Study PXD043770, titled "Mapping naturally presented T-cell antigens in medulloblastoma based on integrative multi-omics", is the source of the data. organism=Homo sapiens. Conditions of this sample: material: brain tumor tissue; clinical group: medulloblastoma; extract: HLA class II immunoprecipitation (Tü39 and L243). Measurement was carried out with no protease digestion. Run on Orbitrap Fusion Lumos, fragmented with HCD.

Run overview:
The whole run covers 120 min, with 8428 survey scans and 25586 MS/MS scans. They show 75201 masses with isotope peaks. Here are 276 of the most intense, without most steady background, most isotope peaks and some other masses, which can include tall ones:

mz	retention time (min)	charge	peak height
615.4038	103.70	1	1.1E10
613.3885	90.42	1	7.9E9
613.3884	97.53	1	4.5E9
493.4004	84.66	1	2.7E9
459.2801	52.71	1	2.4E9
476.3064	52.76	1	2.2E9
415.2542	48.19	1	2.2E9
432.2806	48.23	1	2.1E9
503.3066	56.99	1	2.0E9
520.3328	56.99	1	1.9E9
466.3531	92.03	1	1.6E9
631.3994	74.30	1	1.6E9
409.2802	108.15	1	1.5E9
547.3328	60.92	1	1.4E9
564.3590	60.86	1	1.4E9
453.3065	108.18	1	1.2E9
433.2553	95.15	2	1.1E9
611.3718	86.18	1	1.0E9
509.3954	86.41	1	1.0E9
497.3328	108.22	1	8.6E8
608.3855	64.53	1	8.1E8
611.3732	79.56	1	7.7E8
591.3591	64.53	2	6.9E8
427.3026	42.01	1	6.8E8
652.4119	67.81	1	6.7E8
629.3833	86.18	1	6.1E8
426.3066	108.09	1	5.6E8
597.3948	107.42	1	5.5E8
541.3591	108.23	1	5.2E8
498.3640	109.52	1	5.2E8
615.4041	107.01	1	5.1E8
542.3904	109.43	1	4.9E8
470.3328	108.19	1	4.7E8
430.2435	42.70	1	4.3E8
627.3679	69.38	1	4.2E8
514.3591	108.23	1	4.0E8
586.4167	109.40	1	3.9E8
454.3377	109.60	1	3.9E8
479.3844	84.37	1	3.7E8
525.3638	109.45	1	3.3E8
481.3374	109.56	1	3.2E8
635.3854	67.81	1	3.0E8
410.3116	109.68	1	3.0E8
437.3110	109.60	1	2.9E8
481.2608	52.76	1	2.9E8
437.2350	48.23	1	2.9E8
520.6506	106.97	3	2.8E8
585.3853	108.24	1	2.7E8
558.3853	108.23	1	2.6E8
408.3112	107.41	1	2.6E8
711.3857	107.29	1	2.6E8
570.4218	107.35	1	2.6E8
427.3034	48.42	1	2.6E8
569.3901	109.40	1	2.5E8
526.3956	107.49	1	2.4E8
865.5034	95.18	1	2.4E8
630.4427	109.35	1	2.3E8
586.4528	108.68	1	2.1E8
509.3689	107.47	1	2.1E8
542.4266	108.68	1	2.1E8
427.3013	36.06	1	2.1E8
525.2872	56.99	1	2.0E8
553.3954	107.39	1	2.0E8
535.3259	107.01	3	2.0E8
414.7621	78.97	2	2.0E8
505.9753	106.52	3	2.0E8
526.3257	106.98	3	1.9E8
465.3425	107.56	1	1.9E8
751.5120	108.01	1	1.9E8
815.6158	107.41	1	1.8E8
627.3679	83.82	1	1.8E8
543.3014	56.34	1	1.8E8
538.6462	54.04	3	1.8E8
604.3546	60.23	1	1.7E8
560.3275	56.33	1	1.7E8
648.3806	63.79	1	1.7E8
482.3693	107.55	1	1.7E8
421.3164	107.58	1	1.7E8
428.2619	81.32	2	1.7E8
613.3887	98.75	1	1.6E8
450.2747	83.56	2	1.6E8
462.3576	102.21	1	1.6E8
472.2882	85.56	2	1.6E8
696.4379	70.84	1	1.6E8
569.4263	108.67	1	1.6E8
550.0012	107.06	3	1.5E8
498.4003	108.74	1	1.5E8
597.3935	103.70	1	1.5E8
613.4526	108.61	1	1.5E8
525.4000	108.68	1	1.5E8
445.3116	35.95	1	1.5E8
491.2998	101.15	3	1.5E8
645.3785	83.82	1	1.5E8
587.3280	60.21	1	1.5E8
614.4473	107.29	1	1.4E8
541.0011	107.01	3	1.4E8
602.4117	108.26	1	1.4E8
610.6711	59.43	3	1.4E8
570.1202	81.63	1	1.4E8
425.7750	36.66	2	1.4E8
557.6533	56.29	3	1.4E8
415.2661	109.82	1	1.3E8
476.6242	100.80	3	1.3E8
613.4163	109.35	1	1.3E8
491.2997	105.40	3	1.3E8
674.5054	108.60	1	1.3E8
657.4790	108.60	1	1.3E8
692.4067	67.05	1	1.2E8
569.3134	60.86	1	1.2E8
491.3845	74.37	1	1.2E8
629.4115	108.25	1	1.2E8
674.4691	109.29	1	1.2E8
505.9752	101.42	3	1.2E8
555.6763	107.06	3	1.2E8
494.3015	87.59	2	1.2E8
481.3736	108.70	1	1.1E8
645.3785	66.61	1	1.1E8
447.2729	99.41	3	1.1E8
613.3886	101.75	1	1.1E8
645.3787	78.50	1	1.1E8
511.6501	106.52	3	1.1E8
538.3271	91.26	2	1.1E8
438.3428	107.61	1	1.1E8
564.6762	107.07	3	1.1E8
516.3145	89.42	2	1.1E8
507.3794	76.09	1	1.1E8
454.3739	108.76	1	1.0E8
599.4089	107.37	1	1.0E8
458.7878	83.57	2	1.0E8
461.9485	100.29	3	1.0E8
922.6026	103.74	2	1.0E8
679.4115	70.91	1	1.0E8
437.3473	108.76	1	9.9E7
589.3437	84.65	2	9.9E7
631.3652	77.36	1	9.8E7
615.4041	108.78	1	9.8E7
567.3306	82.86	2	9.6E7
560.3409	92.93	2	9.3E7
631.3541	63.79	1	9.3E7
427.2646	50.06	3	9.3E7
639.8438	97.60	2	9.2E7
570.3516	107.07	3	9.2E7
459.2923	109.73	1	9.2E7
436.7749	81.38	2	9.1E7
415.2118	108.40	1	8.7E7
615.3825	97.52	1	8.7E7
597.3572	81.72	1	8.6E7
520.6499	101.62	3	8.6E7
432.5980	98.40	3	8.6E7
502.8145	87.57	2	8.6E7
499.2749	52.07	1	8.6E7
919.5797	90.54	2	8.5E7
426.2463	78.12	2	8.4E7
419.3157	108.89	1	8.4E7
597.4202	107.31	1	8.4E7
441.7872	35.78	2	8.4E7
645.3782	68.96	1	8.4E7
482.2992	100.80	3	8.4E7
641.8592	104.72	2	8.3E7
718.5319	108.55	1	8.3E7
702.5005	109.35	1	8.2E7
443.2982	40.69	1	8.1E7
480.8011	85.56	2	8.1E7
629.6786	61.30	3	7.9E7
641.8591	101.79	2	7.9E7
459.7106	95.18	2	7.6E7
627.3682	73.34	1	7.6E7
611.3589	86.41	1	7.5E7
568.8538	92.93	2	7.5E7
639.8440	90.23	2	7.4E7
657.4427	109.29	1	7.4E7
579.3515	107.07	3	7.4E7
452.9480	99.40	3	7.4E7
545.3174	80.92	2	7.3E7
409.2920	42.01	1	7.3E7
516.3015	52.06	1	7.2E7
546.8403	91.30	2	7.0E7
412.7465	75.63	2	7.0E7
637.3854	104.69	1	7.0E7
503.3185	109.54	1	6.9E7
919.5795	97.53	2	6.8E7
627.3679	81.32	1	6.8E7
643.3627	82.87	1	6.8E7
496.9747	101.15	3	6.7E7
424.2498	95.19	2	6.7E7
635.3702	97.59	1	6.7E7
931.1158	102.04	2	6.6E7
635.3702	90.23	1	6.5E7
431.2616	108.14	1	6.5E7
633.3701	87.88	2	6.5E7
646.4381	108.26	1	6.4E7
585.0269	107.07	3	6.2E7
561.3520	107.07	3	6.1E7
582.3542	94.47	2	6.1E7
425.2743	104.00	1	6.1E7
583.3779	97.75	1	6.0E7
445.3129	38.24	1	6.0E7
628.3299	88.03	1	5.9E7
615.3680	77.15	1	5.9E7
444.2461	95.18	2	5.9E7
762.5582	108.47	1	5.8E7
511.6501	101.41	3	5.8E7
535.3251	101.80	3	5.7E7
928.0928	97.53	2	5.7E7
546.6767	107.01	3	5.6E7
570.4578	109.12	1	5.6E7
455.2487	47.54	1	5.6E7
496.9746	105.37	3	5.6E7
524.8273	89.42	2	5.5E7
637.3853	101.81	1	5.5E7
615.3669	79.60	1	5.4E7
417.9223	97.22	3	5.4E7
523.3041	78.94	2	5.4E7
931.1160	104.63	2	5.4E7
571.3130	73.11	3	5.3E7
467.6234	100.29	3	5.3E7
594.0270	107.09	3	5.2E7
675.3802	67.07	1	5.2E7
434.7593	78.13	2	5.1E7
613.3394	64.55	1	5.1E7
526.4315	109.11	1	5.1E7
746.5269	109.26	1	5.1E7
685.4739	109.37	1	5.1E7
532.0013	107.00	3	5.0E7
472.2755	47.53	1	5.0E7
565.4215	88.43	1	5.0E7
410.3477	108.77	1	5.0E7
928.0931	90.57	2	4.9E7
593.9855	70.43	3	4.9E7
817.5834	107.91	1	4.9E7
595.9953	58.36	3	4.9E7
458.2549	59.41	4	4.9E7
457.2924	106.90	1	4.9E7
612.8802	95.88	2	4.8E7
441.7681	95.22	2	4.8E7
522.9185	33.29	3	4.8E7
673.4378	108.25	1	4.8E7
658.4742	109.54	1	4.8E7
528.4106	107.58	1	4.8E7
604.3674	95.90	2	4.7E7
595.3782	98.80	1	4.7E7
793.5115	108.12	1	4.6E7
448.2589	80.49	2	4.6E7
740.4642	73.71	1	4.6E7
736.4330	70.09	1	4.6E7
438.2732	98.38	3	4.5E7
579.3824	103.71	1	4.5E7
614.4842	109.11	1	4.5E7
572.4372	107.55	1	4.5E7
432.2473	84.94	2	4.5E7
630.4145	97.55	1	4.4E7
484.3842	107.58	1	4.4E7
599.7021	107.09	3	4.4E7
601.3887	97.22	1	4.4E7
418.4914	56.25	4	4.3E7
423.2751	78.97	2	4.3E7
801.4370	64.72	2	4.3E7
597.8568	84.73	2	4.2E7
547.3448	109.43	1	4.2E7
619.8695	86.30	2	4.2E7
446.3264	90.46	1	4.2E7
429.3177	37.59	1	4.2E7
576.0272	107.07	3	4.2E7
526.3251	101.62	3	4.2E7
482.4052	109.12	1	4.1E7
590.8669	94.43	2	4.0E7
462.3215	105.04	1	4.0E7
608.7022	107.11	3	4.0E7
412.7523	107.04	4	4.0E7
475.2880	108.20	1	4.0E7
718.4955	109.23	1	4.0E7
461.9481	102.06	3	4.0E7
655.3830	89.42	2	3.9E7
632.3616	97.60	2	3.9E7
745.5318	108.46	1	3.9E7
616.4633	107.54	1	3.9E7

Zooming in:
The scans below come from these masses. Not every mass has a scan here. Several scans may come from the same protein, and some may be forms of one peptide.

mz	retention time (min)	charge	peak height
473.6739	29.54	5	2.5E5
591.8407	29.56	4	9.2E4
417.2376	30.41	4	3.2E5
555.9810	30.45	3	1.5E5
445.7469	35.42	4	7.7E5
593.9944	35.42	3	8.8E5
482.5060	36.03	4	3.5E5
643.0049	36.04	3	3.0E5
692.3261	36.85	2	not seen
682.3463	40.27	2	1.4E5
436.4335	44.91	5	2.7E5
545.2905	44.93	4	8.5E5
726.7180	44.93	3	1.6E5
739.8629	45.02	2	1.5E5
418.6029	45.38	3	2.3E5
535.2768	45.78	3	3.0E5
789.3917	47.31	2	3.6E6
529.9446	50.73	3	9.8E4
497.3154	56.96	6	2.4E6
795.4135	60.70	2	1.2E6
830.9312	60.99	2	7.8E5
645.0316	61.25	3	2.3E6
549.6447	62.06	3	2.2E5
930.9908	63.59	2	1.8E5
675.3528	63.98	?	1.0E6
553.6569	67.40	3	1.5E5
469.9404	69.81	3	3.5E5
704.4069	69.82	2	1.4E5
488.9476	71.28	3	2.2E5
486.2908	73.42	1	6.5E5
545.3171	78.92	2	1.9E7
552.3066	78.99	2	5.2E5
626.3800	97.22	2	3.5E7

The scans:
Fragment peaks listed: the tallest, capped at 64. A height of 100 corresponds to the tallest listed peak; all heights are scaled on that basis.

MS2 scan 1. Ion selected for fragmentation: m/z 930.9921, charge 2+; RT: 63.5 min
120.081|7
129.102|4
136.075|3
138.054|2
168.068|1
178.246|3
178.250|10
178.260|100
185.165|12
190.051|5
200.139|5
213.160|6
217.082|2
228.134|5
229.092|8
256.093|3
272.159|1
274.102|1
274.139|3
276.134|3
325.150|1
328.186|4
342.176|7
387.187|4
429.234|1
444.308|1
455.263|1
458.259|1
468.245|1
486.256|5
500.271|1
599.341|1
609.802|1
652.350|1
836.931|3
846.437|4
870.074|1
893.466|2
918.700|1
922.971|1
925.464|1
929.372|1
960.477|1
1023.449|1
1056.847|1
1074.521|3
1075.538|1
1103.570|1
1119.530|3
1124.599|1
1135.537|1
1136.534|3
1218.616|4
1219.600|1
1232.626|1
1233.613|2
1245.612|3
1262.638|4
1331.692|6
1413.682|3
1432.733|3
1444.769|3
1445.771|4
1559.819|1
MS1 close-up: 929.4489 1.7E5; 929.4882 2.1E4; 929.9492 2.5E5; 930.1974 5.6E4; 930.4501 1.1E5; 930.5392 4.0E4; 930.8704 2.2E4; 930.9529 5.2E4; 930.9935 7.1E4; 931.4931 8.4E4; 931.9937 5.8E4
Proposed peptide: IVDTGIGM[Oxidation]TKADLINNLG (confidence 0.75); alternatively LVDTGIGM[Oxidation]TKADLINNLG (confidence 0.20)
Leucine and isoleucine cannot be told apart here.
Peak annotations under the best match: 185.165 (a2); 213.160 (b2); 228.134 (internal GIG); 256.093 (internal DTG-H2O); 272.159 (internal TGI); 274.102 (internal DTG); 328.186 (b3); 342.176 (internal INN); 387.187 (internal DTGI); 429.234 (b4); 455.263 (internal LINN); 458.259 (a5); 468.245 (b5-H2O); 486.256 (b5); 599.341 (b6); 609.802 (b12++); 836.931 (b16++); 893.466 (b17++); 1103.570 (b11); 1218.616 (b12); 1245.612 (y12-NH3); 1262.638 (y12); 1331.692 (b13); 1432.733 (y14); 1444.769 (b14); 1445.771 (b14 M+1)

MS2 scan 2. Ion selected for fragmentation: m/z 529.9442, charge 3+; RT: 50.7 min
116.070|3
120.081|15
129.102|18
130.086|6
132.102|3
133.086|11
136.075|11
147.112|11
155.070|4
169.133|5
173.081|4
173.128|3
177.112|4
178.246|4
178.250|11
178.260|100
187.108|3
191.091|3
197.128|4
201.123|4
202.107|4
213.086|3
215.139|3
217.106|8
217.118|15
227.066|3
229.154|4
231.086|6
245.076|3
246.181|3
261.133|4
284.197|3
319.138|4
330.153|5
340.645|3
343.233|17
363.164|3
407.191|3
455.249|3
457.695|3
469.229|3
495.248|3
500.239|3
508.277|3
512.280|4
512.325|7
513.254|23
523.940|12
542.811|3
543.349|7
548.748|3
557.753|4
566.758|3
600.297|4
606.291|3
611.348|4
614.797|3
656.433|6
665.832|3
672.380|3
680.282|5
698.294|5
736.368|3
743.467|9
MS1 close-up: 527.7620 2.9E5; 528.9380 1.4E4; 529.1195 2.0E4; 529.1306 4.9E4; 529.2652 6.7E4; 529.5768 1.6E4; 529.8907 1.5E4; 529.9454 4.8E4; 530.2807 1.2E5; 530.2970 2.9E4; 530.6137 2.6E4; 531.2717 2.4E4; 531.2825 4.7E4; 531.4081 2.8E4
Proposed peptide: EDMKGHFSISIPVK (confidence 0.99)
Peak annotations: 120.081 (F immonium); 129.102 (y1-H2O); 130.086 (y1-NH3); 147.112 (y1); 227.066 (b2-H2O); 229.154 (y2-NH3); 245.076 (b2); 246.181 (y2); 340.645 (b6-H2O++); 343.233 (y3); 457.695 (b8-H2O++); 523.940 (parent-H2O+++); 542.811 (y10++); 543.349 (y5); 557.753 (b10-H2O++); 566.758 (b10++); 656.433 (y6); 672.380 (y12++); 680.282 (b6-H2O); 698.294 (b6); 743.467 (y7)

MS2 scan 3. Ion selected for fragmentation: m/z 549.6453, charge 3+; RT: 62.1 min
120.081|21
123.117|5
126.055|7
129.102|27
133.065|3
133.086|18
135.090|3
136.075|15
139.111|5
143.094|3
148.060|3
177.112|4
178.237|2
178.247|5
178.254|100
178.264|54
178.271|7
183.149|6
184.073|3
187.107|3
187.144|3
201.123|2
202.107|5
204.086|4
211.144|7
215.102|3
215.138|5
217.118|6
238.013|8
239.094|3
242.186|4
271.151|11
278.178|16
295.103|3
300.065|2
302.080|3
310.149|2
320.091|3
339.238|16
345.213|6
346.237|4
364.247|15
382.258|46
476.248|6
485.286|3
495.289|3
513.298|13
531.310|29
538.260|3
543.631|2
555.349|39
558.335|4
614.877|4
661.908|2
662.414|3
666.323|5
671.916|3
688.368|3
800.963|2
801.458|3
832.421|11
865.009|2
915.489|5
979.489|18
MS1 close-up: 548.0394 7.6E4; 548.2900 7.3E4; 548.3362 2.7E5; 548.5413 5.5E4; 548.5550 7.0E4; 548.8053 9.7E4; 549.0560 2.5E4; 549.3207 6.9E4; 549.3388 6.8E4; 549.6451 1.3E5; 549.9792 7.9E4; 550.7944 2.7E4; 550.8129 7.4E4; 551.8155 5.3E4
Proposed peptide: VDVKM[Oxidation]VSGFIPLKPT (confidence 0.99)
Peak annotations: 120.081 (F immonium); 187.107 (a2); 215.102 (b2); 217.118 (y2); 278.178 (y5++); 339.238 (internal PLK); 345.213 (y3); 555.349 (y5); 688.368 (b6); 832.421 (b8); 915.489 (b9-CH4SO); 979.489 (b9)

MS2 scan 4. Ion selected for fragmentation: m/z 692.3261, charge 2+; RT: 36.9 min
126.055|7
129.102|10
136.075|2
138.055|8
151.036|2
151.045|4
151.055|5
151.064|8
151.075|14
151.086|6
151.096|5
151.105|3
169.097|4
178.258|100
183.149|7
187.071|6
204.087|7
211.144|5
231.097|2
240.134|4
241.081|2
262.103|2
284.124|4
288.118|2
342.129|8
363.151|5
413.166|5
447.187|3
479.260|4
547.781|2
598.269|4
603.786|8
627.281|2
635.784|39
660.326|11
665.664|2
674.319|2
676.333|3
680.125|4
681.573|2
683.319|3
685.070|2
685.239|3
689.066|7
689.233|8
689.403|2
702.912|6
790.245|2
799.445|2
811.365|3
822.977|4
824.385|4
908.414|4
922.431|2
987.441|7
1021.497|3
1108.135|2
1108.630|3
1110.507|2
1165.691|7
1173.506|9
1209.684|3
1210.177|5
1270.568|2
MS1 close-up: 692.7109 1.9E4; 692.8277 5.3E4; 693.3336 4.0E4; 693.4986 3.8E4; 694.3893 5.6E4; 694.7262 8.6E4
Proposed peptide: LPGEYSM[Oxidation]KVTGEG (confidence 0.99)
Peak annotations: 136.075 (Y immonium); 183.149 (a2); 187.071 (y2-H2O); 211.144 (b2); 262.103 (y3); 284.124 (internal PGE); 288.118 (internal TGE); 363.151 (y4); 447.187 (internal PGEY); 603.786 (y12-CH4SO++); 635.784 (y12++); 660.326 (parent-CH4SO++); 683.319 (parent-H2O++); 824.385 (y8); 922.431 (b8); 987.441 (y9); 1021.497 (b9); 1173.506 (y11); 1270.568 (y12)

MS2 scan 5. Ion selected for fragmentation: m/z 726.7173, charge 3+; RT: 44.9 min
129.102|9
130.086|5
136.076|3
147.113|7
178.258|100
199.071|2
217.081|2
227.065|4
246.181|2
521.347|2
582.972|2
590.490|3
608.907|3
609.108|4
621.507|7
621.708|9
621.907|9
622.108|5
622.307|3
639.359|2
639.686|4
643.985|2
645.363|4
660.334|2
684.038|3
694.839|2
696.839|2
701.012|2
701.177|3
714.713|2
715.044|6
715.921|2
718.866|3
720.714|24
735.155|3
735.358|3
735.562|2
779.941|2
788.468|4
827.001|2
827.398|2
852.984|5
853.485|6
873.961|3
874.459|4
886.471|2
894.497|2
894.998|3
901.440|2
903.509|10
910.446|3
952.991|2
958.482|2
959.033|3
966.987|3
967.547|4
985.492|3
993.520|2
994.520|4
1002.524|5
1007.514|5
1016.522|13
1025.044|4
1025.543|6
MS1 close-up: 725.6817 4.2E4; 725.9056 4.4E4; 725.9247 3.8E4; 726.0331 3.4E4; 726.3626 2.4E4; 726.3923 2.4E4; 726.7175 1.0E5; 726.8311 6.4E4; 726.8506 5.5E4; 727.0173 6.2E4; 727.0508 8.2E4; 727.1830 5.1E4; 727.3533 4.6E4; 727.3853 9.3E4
Proposed peptide: EDQTEYLEERRIKEIVK (confidence 0.99)
Peak annotations: 129.102 (y1-H2O); 130.086 (y1-NH3); 136.076 (Y immonium); 147.113 (y1); 217.081 (a2); 227.065 (b2-H2O); 246.181 (y2); 521.347 (y8++); 645.363 (y15+++); 720.714 (parent-H2O+++); 788.468 (y12++); 852.984 (y13++); 853.485 (y13++ M+1); 894.497 (y14-H2O++); 894.998 (y14-NH3++); 901.440 (b14-H2O++); 903.509 (y14++); 910.446 (b14++); 958.482 (b15-NH3++); 959.033 (y15-NH3++); 966.987 (b15++); 967.547 (y15++); 1007.514 (b16-H2O++); 1016.522 (b16++); 1025.044 (y16++); 1025.543 (y16++ M+1)

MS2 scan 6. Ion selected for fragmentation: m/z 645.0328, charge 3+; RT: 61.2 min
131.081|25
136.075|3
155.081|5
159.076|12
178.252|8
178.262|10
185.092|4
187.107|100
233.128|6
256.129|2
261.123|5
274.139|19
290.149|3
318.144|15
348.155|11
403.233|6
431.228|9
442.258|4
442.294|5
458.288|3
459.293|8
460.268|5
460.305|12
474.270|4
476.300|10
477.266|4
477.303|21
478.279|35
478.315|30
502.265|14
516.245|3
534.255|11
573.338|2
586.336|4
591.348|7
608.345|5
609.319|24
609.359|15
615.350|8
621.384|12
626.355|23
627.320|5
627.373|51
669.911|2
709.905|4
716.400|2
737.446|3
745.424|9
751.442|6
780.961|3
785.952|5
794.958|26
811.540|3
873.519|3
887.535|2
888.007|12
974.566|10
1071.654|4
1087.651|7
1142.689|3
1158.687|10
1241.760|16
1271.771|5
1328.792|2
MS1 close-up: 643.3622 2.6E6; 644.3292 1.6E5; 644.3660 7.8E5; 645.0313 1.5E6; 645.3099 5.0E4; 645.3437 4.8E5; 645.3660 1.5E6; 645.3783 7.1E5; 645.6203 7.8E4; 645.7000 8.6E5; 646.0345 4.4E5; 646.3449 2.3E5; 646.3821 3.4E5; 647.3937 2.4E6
Proposed peptide: no confident match

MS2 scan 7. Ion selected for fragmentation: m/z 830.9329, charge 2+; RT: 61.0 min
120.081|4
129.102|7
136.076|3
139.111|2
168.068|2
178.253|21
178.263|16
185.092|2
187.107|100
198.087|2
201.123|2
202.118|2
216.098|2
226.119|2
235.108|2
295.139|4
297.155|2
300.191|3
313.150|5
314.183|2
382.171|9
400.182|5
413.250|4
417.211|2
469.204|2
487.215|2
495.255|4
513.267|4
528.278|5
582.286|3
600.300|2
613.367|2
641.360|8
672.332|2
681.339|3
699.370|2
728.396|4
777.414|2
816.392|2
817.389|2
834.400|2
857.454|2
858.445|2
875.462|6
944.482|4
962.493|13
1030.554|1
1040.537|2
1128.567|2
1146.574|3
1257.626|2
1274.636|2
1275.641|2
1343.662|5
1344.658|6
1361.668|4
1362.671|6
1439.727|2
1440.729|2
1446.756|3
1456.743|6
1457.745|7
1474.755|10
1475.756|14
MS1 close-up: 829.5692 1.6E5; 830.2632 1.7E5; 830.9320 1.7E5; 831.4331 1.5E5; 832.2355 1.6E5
Proposed peptide: ANKVDLSFSPSQSLPA (confidence 0.99)
Peak annotations: 120.081 (F immonium); 185.092 (internal SP); 187.107 (y2); 198.087 (internal SQ-H2O); 201.123 (internal LS); 216.098 (internal SQ); 235.108 (internal SF); 295.139 (internal PSQ-H2O); 297.155 (b3-NH3); 300.191 (y3); 313.150 (internal PSQ); 314.183 (b3); 400.182 (internal SPSQ); 413.250 (b4); 513.267 (internal PSQSL); 528.278 (b5); 613.367 (a6); 641.360 (b6); 672.332 (b13-H2O++); 681.339 (b13++); 699.370 (y7); 728.396 (b7); 857.454 (b8-H2O); 875.462 (b8); 944.482 (b9-H2O); 962.493 (b9); 1128.567 (b11-H2O); 1146.574 (b11); 1274.636 (b12); 1275.641 (b12 M+1); 1343.662 (b13-H2O); 1344.658 (b13-H2O M+1); 1361.668 (b13); 1362.671 (b13 M+1); 1446.756 (a14); 1456.743 (b14-H2O); 1457.745 (b14-H2O M+1); 1474.755 (b14); 1475.756 (b14 M+1)

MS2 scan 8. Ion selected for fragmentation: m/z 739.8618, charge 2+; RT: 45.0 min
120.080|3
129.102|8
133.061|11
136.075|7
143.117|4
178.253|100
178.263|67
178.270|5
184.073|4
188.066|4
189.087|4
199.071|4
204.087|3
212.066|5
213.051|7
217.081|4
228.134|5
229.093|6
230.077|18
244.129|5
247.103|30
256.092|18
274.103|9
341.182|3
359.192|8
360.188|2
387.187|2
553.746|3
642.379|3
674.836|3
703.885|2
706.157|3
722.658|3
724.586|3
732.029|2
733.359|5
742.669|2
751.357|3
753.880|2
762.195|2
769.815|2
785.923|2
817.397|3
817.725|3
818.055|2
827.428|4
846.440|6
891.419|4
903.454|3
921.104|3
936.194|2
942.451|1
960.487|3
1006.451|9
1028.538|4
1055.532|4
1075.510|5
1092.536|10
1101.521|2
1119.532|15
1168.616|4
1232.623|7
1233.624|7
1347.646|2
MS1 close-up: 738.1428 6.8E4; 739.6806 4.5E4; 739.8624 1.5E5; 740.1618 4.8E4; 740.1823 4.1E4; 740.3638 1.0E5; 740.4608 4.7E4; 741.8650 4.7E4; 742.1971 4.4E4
Proposed peptide: DTGIGM[Oxidation]TKADLINN (confidence 0.99)
Peak annotations: 133.061 (y1); 189.087 (a2); 199.071 (b2-H2O); 217.081 (b2); 228.134 (internal GIG); 229.093 (y2-H2O); 230.077 (y2-NH3); 247.103 (y2); 256.092 (b3-H2O); 274.103 (b3); 359.192 (a4); 360.188 (y3); 387.187 (b4); 827.428 (b9-CH4SO); 891.419 (b9); 942.451 (b10-CH4SO); 1006.451 (b10); 1028.538 (y10-CH4SO); 1055.532 (b11-CH4SO); 1075.510 (y10-NH3); 1092.536 (y10); 1101.521 (b11-H2O); 1119.532 (b11); 1168.616 (b12-CH4SO); 1232.623 (b12); 1233.624 (b12 M+1)

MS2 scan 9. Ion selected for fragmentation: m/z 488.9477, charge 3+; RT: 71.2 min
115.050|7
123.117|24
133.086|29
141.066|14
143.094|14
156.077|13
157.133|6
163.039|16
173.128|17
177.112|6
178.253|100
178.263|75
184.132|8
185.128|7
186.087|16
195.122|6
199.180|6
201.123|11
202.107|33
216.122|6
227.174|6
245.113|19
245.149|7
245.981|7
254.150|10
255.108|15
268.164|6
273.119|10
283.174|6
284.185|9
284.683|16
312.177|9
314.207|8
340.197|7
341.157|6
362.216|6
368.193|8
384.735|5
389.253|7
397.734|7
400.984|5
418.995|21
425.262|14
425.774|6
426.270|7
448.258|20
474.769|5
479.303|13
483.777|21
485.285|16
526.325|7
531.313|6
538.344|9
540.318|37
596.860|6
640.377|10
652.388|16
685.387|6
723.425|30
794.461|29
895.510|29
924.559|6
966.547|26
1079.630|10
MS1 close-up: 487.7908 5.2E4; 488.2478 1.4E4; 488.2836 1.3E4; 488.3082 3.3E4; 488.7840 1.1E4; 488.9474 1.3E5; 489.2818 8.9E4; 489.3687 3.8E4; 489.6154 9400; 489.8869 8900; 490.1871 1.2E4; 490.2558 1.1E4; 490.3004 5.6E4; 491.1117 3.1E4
Proposed peptide: GGASILATAANLLRH (confidence 0.99)
Peak annotations: 115.050 (b2); 156.077 (y1); 186.087 (b3); 255.108 (b4-H2O); 273.119 (b4); 312.177 (y2); 314.207 (internal SIL); 362.216 (y6++); 368.193 (b5-H2O); 397.734 (y7++); 425.262 (y3); 448.258 (y8++); 474.769 (y9-H2O++); 483.777 (y9++); 531.313 (y10-H2O++); 538.344 (y4); 540.318 (y10++); 596.860 (y11++); 640.377 (y12++); 652.388 (y5); 723.425 (y6); 794.461 (y7); 895.510 (y8); 966.547 (y9); 1079.630 (y10)

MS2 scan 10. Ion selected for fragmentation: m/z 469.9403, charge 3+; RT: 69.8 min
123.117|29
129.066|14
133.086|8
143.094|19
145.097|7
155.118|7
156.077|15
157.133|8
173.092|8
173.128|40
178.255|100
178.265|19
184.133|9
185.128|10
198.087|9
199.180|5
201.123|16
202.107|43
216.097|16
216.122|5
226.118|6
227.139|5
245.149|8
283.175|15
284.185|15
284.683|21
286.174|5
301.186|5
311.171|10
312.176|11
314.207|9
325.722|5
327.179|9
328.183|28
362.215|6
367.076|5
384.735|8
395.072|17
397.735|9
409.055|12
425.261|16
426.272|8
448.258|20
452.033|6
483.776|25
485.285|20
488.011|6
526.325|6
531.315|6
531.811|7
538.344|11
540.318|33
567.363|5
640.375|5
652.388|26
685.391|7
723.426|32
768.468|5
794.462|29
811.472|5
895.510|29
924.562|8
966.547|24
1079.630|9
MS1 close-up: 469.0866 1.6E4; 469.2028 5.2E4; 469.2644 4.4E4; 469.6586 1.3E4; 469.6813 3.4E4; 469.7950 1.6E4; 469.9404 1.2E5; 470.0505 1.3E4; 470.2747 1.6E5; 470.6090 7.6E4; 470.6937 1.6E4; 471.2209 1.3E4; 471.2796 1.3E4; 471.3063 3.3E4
Relative to scan 9, this peptide measures about 57.02 Da lighter. The peaks in common include scan 9's y7++, y8, y8++, y9, y9++, y10, y10++ and y12++. Shifted by that mass: that scan's b3 to 129.066 (b2 here), b4 to 216.097 (b3 here).
Proposed peptide: GASILATAANLLRH (confidence 0.99)
Peak annotations: 129.066 (b2); 156.077 (y1); 198.087 (b3-H2O); 216.097 (b3); 286.174 (internal LAT); 311.171 (b4-H2O); 312.176 (y2); 314.207 (internal SIL); 362.215 (y6++); 397.735 (y7++); 425.261 (y3); 448.258 (y8++); 483.776 (y9++); 531.315 (y10-H2O++); 531.811 (y10-NH3++); 538.344 (y4); 540.318 (y10++); 640.375 (y12++); 652.388 (y5); 685.391 (b8); 723.426 (y6); 794.462 (y7); 895.510 (y8); 966.547 (y9); 1079.630 (y10)

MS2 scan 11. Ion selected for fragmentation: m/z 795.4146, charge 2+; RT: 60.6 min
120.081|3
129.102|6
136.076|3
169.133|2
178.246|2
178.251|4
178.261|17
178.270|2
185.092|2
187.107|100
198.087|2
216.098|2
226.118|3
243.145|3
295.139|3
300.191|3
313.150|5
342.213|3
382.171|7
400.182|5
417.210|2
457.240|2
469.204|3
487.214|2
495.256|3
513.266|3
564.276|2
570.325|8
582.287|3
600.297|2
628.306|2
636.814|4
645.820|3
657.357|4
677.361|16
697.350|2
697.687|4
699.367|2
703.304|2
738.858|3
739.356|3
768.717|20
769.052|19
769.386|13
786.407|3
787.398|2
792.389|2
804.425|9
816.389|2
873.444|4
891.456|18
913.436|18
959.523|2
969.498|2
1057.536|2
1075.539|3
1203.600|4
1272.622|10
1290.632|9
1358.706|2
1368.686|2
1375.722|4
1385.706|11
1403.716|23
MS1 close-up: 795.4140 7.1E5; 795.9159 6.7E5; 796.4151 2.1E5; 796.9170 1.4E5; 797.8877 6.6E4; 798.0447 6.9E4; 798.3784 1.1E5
Against scan 7, the neutral mass is about 71.04 Da lighter. Recurring here: scan 7's y2, y3 and y7. Shifted by that mass: that scan's b3 to 243.145 (b2 here), b4 to 342.213 (b3 here), b5 to 457.240 (b4 here), b6 to 570.325 (b5 here), b7 to 657.357 (b6 here).
Proposed peptide: NKVDLSFSPSQSLPA (confidence 0.99)
Peak annotations: 120.081 (F immonium); 185.092 (internal SP); 187.107 (y2); 198.087 (internal SQ-H2O); 216.098 (internal SQ); 226.118 (b2-NH3); 243.145 (b2); 295.139 (internal PSQ-H2O); 300.191 (y3); 313.150 (internal PSQ); 342.213 (b3); 400.182 (internal SPSQ); 457.240 (b4); 513.266 (internal PSQSL); 570.325 (b5); 636.814 (b12-H2O++); 645.820 (b12++); 657.357 (b6); 699.367 (y7); 787.398 (b7-NH3); 804.425 (b7); 873.444 (b8-H2O); 891.456 (b8); 1057.536 (b10-H2O); 1075.539 (b10); 1203.600 (b11); 1272.622 (b12-H2O); 1290.632 (b12); 1375.722 (a13); 1385.706 (b13-H2O); 1403.716 (b13)

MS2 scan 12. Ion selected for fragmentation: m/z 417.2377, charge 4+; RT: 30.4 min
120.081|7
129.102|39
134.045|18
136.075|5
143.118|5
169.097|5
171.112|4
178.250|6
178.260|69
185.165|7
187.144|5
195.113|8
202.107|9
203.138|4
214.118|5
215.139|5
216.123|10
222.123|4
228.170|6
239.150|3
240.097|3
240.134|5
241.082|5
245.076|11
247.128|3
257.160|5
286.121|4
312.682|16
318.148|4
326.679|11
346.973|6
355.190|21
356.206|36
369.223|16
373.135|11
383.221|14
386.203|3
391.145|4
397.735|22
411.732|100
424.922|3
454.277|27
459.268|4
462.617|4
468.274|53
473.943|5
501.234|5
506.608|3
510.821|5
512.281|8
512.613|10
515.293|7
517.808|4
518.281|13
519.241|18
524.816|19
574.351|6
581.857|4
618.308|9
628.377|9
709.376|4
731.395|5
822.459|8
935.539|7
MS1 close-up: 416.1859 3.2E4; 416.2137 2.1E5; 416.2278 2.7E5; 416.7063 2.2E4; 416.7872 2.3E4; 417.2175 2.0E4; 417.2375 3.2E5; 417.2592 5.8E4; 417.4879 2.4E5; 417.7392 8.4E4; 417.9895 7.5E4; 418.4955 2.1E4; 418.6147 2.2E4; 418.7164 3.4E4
Proposed peptide: IVRTGTHGLLVKQED (confidence 0.99)
Peak annotations: 134.045 (y1); 143.118 (internal GL-CO); 171.112 (internal GL); 185.165 (a2); 228.170 (internal VK); 245.076 (y2-H2O); 257.160 (internal KQ); 373.135 (y3-H2O); 383.221 (b7++); 386.203 (internal KQE); 391.145 (y3); 411.732 (b8++); 459.268 (b9-H2O++); 468.274 (b9++); 501.234 (y4-H2O); 518.281 (y14+++); 519.241 (y4); 524.816 (b10++); 574.351 (b11++); 618.308 (y5); 628.377 (b6); 731.395 (y6); 822.459 (b8); 935.539 (b9)

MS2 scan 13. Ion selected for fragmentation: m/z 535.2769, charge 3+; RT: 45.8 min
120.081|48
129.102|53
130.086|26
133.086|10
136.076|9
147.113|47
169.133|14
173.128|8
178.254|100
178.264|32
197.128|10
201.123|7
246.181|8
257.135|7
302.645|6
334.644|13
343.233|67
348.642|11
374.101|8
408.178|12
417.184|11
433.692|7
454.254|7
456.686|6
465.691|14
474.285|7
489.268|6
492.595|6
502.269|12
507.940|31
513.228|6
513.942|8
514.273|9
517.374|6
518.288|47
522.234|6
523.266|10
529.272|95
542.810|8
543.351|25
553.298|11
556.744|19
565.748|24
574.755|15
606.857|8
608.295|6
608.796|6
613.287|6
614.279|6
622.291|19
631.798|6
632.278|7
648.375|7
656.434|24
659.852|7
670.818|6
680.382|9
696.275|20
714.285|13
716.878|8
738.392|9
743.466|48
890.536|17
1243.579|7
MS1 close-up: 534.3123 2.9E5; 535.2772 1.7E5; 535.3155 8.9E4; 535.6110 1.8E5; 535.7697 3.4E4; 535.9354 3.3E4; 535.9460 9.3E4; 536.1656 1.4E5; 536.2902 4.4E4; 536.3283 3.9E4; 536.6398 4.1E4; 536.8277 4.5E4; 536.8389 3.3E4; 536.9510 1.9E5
Relative to scan 2, the neutral mass is about 16.00 Da heavier. The peaks in common include that scan's y1, y2, y3, y5, y6, y7 and y10++. Shifted by that mass, divided by the ion's charge: that scan's b6 to 714.285, b10++ to 574.755, y12++ to 680.382.
Proposed peptide: EDM[Oxidation]KGHFSISIPVK (confidence 0.99)
Peak annotations: 120.081 (F immonium); 129.102 (y1-H2O); 130.086 (y1-NH3); 147.113 (y1); 169.133 (internal PV-CO); 173.128 (internal SI-CO); 197.128 (internal PV); 201.123 (internal SI); 246.181 (y2); 343.233 (y3); 348.642 (b6-H2O++); 374.101 (b3-H2O); 465.691 (b8-H2O++); 513.228 (b5-CH4SO); 513.942 (parent-CH4SO+++); 514.273 (parent-CH4SO+++ M+1); 522.234 (b9-H2O++); 529.272 (parent-H2O+++); 542.810 (y10++); 543.351 (y5); 565.748 (b10-H2O++); 574.755 (b10++); 606.857 (y11++); 622.291 (b11-H2O++); 648.375 (y12-CH4SO++); 656.434 (y6); 670.818 (b12-H2O++); 680.382 (y12++); 696.275 (b6-H2O); 714.285 (b6); 743.466 (y7); 890.536 (y8); 1243.579 (b11-H2O)

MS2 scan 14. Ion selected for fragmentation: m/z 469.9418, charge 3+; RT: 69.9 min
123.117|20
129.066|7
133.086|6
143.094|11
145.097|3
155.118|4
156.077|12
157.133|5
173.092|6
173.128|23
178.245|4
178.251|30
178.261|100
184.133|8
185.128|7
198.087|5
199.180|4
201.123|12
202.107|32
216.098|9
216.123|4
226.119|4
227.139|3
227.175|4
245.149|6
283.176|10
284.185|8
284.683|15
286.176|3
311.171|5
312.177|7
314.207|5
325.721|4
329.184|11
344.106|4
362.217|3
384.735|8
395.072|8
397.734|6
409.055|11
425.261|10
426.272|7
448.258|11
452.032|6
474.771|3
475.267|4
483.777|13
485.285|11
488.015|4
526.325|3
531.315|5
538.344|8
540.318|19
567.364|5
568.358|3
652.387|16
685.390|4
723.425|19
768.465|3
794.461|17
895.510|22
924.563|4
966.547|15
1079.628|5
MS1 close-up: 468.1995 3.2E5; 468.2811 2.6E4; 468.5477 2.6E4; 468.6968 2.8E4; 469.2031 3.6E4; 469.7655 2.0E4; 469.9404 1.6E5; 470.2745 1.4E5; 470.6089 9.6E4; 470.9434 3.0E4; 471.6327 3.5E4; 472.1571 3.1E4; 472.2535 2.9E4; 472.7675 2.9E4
Same precursor as scan 10 and at about the same time. The peaks in common include that scan's y7, y7++, y8, y8++, y9, y9++, y10 and y10++.
Proposed peptide: GASILATAANLLRH (confidence 0.99)
Peak annotations: 129.066 (b2); 156.077 (y1); 198.087 (b3-H2O); 216.098 (b3); 286.176 (internal LAT); 311.171 (b4-H2O); 312.177 (y2); 314.207 (internal SIL); 329.184 (b4); 362.217 (y6++); 397.734 (y7++); 425.261 (y3); 448.258 (y8++); 474.771 (y9-H2O++); 475.267 (y9-NH3++); 483.777 (y9++); 531.315 (y10-H2O++); 538.344 (y4); 540.318 (y10++); 652.387 (y5); 685.390 (b8); 723.425 (y6); 794.461 (y7); 895.510 (y8); 966.547 (y9); 1079.628 (y10)

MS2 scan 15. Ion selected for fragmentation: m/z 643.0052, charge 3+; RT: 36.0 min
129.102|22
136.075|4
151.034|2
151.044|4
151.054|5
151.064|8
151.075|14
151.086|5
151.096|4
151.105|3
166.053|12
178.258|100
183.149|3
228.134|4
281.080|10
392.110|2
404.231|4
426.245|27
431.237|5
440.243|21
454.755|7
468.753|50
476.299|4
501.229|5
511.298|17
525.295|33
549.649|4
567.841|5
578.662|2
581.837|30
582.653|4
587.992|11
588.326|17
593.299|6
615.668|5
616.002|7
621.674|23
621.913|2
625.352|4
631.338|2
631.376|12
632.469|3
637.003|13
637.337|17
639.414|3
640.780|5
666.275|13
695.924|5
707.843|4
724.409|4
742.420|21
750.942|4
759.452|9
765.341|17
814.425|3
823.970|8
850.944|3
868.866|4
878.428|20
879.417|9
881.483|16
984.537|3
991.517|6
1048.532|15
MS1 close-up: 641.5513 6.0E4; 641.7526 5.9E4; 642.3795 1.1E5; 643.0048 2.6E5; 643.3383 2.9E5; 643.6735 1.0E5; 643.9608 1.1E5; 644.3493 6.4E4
Proposed peptide: GGIVRTGTHGLLVKQEDM[Oxidation] (confidence 0.99)
Peak annotations: 166.053 (y1); 228.134 (b3); 281.080 (y2); 392.110 (y3-H2O); 431.237 (b9-H2O++); 440.243 (b9++); 468.753 (b10++); 501.229 (internal KQED); 525.295 (b11++); 581.837 (b12++); 593.299 (y10++); 621.674 (parent-CH4SO+++); 631.376 (b13++); 637.003 (parent-H2O+++); 637.337 (parent-NH3+++); 666.275 (y5); 724.409 (b8-H2O); 742.420 (b8); 750.942 (b15-NH3++); 759.452 (b15++); 765.341 (y6); 814.425 (y7-CH4SO); 823.970 (b16++); 878.428 (y7); 881.483 (b17++); 984.537 (y9-CH4SO); 991.517 (y8); 1048.532 (y9)

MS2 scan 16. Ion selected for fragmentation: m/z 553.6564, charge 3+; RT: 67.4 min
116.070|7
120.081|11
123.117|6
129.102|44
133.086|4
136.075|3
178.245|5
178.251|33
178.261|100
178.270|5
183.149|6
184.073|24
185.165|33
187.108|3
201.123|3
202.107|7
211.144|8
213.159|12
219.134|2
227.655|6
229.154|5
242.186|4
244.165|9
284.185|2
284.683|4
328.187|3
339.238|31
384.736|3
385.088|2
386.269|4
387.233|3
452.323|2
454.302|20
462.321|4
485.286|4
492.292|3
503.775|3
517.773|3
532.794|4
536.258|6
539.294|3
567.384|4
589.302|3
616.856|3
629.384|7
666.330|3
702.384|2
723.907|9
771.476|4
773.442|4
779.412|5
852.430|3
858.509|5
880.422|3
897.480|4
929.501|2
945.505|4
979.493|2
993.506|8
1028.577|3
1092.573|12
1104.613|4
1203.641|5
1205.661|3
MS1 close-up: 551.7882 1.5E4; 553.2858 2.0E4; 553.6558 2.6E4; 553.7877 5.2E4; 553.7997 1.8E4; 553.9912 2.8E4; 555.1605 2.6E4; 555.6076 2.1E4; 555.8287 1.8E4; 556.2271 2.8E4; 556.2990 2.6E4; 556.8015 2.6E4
Proposed peptide: IVDVKM[Oxidation]VSGFIPLKP (confidence 0.99)
Peak annotations: 116.070 (y1); 120.081 (F immonium); 185.165 (a2); 213.159 (b2); 227.655 (y4++); 244.165 (y2); 328.187 (b3); 339.238 (y3-H2O); 452.323 (internal IPLK); 454.302 (y4); 567.384 (y5); 616.856 (y11++); 702.384 (b6); 723.907 (y13++); 771.476 (y7); 773.442 (y14++); 858.509 (y8); 945.505 (b9); 1028.577 (b10-CH4SO); 1092.573 (b10); 1104.613 (y10); 1205.661 (b11)

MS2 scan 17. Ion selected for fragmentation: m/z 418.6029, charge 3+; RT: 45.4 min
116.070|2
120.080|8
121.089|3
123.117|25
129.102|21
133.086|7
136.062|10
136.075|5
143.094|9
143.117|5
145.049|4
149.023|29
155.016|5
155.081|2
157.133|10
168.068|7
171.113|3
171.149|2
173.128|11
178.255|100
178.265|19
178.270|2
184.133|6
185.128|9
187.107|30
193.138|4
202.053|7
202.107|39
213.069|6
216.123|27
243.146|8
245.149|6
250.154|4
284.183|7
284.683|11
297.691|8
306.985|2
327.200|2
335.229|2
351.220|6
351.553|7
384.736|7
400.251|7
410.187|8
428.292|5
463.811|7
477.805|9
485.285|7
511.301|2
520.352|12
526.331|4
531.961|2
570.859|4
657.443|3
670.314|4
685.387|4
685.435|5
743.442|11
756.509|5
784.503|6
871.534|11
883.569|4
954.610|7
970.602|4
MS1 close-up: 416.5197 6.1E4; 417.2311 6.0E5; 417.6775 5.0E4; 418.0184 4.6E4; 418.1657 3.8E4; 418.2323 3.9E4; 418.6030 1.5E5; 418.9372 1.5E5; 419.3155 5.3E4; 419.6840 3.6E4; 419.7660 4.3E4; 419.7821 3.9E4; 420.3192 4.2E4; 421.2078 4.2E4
Proposed peptide: LAVVKSIRSIPA (confidence 0.99)
Peak annotations: 157.133 (a2); 185.128 (b2); 187.107 (y2); 477.805 (b9++); 526.331 (y10-H2O++); 570.859 (y11++); 743.442 (y7); 871.534 (y8); 954.610 (b9); 970.602 (y9)

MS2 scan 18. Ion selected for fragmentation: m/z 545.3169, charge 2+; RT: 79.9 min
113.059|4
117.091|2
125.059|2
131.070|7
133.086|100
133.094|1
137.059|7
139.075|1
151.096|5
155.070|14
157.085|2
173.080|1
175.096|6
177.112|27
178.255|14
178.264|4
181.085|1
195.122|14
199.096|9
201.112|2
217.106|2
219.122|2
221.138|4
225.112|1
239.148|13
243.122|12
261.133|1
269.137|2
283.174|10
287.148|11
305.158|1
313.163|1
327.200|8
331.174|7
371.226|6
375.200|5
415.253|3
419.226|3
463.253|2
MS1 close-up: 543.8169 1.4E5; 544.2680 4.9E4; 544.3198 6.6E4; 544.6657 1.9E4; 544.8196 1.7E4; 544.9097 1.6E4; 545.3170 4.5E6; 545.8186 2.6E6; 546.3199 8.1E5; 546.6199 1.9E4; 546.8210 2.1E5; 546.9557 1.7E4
Proposed peptide: no reliable match

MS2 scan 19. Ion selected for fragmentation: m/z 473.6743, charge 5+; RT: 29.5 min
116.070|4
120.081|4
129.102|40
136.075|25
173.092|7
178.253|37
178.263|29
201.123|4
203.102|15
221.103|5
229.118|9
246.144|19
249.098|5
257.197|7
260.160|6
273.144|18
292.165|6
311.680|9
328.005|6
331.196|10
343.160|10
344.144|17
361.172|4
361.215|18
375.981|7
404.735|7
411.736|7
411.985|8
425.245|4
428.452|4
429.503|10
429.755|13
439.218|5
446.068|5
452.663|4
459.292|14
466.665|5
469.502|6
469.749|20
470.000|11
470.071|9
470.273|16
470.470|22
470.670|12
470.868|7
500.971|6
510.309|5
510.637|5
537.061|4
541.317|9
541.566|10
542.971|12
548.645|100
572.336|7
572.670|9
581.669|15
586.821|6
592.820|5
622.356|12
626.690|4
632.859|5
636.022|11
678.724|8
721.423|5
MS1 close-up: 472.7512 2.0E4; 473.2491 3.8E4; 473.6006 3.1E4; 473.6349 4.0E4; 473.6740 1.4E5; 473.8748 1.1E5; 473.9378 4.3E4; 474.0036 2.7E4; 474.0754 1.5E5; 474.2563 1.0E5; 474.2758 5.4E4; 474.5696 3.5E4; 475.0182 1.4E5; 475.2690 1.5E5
Proposed peptide: VERRWHVARKPLDVYKKPS (confidence 0.99)
Peak annotations: 136.075 (Y immonium); 201.123 (a2); 203.102 (y2); 229.118 (b2); 257.197 (internal KK); 292.165 (internal YK); 311.680 (y5++); 331.196 (y3); 361.215 (y6++); 459.292 (y4); 470.071 (parent-H2O^5); 470.273 (parent-NH3^5); 470.470 (parent-NH3^5 M+1); 470.670 (parent-NH3^5 M+2); 470.868 (parent-NH3^5 M+3); 500.971 (y13+++); 541.317 (b4); 548.645 (b13+++); 581.669 (b14+++); 622.356 (y5); 636.022 (b15+++); 678.724 (b16+++); 721.423 (y6)

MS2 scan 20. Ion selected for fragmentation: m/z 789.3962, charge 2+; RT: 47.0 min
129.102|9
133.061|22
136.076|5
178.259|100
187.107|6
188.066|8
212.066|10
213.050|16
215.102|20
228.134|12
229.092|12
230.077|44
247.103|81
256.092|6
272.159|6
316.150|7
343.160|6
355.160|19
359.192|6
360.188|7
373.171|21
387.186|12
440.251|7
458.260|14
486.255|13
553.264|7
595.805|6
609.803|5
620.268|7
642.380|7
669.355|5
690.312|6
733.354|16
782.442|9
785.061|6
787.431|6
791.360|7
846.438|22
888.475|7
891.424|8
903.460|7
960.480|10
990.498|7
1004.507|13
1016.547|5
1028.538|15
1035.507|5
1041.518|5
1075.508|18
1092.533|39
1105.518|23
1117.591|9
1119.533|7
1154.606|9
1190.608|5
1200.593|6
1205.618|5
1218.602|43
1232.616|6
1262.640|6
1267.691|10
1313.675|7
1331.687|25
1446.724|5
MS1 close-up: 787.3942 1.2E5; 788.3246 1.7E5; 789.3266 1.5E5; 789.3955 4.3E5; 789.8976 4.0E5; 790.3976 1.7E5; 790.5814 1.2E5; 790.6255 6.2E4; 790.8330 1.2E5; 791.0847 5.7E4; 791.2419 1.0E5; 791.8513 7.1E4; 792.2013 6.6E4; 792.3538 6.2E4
Compared with scan 8, the neutral mass is about 99.07 Da heavier. The peaks in common include that scan's y1, y2, y3 and y10. Moved by the same mass: that scan's b2 to 316.150 (b3 here), b3 to 373.171 (b4 here), b4 to 486.255 (b5 here), b9 to 990.498 (b10 here), b10 to 1105.518 (b11 here).
Proposed peptide: VDTGIGM[Oxidation]TKADLINN (confidence 0.99)
Peak annotations: 133.061 (y1); 187.107 (a2); 215.102 (b2); 228.134 (internal IN); 229.092 (y2-H2O); 230.077 (y2-NH3); 247.103 (y2); 272.159 (internal TGI); 316.150 (b3); 343.160 (y3-NH3); 355.160 (b4-H2O); 360.188 (y3); 373.171 (b4); 387.186 (internal DTGI); 458.260 (a5); 486.255 (b5); 553.264 (b11++); 609.803 (b12++); 690.312 (b7); 787.431 (y7); 791.360 (b8); 888.475 (y8); 990.498 (b10); 1028.538 (y10-CH4SO); 1035.507 (y9); 1041.518 (b11-CH4SO); 1075.508 (y10-NH3); 1092.533 (y10); 1105.518 (b11); 1154.606 (b12-CH4SO); 1190.608 (a12); 1200.593 (b12-H2O); 1205.618 (y11); 1218.602 (b12); 1262.640 (y12); 1267.691 (b13-CH4SO); 1313.675 (b13-H2O); 1331.687 (b13)

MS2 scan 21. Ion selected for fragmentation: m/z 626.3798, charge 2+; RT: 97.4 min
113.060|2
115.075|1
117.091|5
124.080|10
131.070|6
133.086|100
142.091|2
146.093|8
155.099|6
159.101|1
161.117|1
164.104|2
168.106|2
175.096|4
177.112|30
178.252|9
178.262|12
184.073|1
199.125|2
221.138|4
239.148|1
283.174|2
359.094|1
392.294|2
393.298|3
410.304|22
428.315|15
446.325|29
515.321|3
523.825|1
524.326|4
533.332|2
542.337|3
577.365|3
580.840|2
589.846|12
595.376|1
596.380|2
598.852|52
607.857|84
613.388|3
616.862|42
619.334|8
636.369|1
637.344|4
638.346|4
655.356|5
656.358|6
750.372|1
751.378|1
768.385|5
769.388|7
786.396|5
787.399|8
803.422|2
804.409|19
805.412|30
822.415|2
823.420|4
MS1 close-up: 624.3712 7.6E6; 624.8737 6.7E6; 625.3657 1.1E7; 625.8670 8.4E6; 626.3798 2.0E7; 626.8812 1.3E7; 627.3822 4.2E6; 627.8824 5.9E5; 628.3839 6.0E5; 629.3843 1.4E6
Proposed peptide: no reliable match

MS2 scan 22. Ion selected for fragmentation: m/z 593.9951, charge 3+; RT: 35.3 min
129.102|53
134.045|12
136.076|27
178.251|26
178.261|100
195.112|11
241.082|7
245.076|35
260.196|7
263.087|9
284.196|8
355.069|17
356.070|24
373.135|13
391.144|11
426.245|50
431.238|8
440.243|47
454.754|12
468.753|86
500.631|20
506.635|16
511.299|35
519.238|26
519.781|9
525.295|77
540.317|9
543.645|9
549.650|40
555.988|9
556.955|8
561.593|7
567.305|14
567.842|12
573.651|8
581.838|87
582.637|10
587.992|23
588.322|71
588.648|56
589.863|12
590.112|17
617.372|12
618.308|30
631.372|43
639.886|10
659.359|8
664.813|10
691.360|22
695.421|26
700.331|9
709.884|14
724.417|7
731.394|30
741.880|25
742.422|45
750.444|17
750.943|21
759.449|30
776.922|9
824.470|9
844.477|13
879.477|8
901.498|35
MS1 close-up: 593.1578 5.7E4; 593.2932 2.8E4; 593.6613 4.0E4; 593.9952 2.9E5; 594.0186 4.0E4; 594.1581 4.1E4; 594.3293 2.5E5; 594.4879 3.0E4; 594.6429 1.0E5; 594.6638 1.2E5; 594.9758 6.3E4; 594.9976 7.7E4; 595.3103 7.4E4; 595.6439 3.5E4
Compared with scan 12, this peptide measures about 114.04 Da heavier. Recurring here: scan 12's y1, y3, y4, y5 and y6. Shifted by that mass, divided by the ion's charge: that scan's b6 to 742.422 (b8 here), b7++ to 440.243 (b9++ here), b8++ to 468.753 (b10++ here), b9++ to 525.295 (b11++ here), b10++ to 581.838 (b12++ here).
Proposed peptide: GGIVRTGTHGLLVKQED (confidence 0.99)
Peak annotations: 134.045 (y1); 245.076 (y2-H2O); 263.087 (y2); 284.196 (internal GLL); 373.135 (y3-H2O); 391.144 (y3); 431.238 (b9-H2O++); 440.243 (b9++); 468.753 (b10++); 519.238 (y4); 519.781 (y9++); 525.295 (b11++); 581.838 (b12++); 587.992 (parent-H2O+++); 588.322 (parent-NH3+++); 618.308 (y5); 631.372 (b13++); 695.421 (b14++); 731.394 (y6); 742.422 (b8); 750.444 (b15-H2O++); 750.943 (b15-H2O++ M+1); 759.449 (b15++); 776.922 (y14++); 844.477 (y7); 879.477 (b9); 901.498 (y8)

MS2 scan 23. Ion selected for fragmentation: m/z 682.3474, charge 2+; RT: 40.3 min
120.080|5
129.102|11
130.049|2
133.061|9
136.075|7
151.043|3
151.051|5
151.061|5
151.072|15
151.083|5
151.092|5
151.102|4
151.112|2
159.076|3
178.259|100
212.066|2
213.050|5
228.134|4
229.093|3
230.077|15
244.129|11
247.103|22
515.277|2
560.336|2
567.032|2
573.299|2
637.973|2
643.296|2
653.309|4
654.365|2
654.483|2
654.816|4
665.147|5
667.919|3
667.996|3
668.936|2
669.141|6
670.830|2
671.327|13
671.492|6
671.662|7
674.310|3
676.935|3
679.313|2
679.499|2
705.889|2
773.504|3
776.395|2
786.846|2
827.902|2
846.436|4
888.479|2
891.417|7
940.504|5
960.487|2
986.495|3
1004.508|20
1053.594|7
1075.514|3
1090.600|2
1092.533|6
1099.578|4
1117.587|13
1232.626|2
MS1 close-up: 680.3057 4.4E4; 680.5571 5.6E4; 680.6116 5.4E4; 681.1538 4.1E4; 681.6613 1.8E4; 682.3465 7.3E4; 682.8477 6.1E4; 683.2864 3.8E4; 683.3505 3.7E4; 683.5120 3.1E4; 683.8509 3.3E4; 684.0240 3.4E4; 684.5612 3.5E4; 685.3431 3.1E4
Compared with scan 8, this peptide measures about 115.03 Da lighter. Shared peaks include scan 8's y1, y2 and y10. Shifted by that mass: scan 8's b3 to 159.076 (b2 here), b9 to 776.395 (b8 here), b10 to 891.417 (b9 here), b11 to 1004.508 (b10 here), b12 to 1117.587 (b11 here).
Proposed peptide: TGIGM[Oxidation]TKADLINN (confidence 0.99)
Peak annotations: 133.061 (y1); 159.076 (b2); 228.134 (internal GIG); 229.093 (y2-H2O); 230.077 (y2-NH3); 247.103 (y2); 776.395 (b8); 888.479 (y8); 891.417 (b9); 940.504 (b10-CH4SO); 986.495 (b10-H2O); 1004.508 (b10); 1053.594 (b11-CH4SO); 1075.514 (y10-NH3); 1092.533 (y10); 1099.578 (b11-H2O); 1117.587 (b11)

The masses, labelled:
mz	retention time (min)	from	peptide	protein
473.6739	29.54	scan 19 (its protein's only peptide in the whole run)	VERRWHVARKPLDVYKKPS	ENPP2 (rests on one peptide)
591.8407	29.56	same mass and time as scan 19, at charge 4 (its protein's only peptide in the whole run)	VERRWHVARKPLDVYKKPS	ENPP2 (rests on one peptide)
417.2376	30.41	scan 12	IVRTGTHGLLVKQED	A2M
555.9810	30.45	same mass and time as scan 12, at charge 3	IVRTGTHGLLVKQED	A2M
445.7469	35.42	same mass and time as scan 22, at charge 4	GGIVRTGTHGLLVKQED	A2M
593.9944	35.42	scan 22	GGIVRTGTHGLLVKQED	A2M
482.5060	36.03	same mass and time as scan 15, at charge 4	GGIVRTGTHGLLVKQEDM[Oxidation]	A2M
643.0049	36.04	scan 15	GGIVRTGTHGLLVKQEDM[Oxidation]	A2M
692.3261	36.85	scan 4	LPGEYSM[Oxidation]KVTGEG	A2M
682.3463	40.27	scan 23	TGIGM[Oxidation]TKADLINN	HSP90AA1 (or a close relative)
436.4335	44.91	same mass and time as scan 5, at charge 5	EDQTEYLEERRIKEIVK	HSP90AA1
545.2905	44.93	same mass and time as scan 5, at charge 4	EDQTEYLEERRIKEIVK	HSP90AA1
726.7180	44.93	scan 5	EDQTEYLEERRIKEIVK	HSP90AA1
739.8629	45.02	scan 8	DTGIGM[Oxidation]TKADLINN	HSP90AA1 (or a close relative)
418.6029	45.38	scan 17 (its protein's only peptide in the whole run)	LAVVKSIRSIPA	ANXA5 (rests on one peptide)
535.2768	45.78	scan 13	EDM[Oxidation]KGHFSISIPVK	A2M
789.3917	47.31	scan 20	VDTGIGM[Oxidation]TKADLINN	HSP90AA1 (or a close relative)
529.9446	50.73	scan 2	EDMKGHFSISIPVK	A2M
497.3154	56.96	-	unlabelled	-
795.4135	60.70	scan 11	NKVDLSFSPSQSLPA	A2M
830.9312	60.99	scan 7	ANKVDLSFSPSQSLPA	A2M
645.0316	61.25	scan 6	unlabelled	-
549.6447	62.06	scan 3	VDVKM[Oxidation]VSGFIPLKPT	A2M (or a close relative)
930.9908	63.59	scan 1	IVDTGIGM[Oxidation]TKADLINNLG (I or L uncertain)	HSP90AA1 (or a close relative)
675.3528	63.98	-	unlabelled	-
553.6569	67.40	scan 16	IVDVKM[Oxidation]VSGFIPLKP	A2M (or a close relative)
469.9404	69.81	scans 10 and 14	GASILATAANLLRH	TMEM127
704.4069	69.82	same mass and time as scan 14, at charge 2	GASILATAANLLRH	TMEM127
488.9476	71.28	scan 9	GGASILATAANLLRH	TMEM127
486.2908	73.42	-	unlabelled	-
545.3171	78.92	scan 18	probably a PEG-type polymer or detergent, one of a series with steps of C2H4O	-
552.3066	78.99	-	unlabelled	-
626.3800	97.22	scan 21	probably a PEG-type polymer or detergent, one of a series with steps of C2H4O	-

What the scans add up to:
- Scans 1, 5, 8, 20 and 23: 5 peptides of Heat shock protein HSP 90-alpha (HSP90AA1, P07900). These scans cover residues 91-108 and 192-208 of its 732 residues. 4 of the peptides could also come from a close relative.
- Scans 2, 3, 4, 7, 11, 12, 13, 15, 16 and 22: 9 peptides of Alpha-2-macroglobulin (A2M, P01023). These scans cover residues 503-531, 565-580, 1308-1320 and 1380-1395 of its 1474 residues. 2 of the peptides could also come from a close relative.
- Scans 9, 10 and 14: 2 peptides of Transmembrane protein 127 (TMEM127, O75204). These scans cover residues 184-198 of its 238 residues.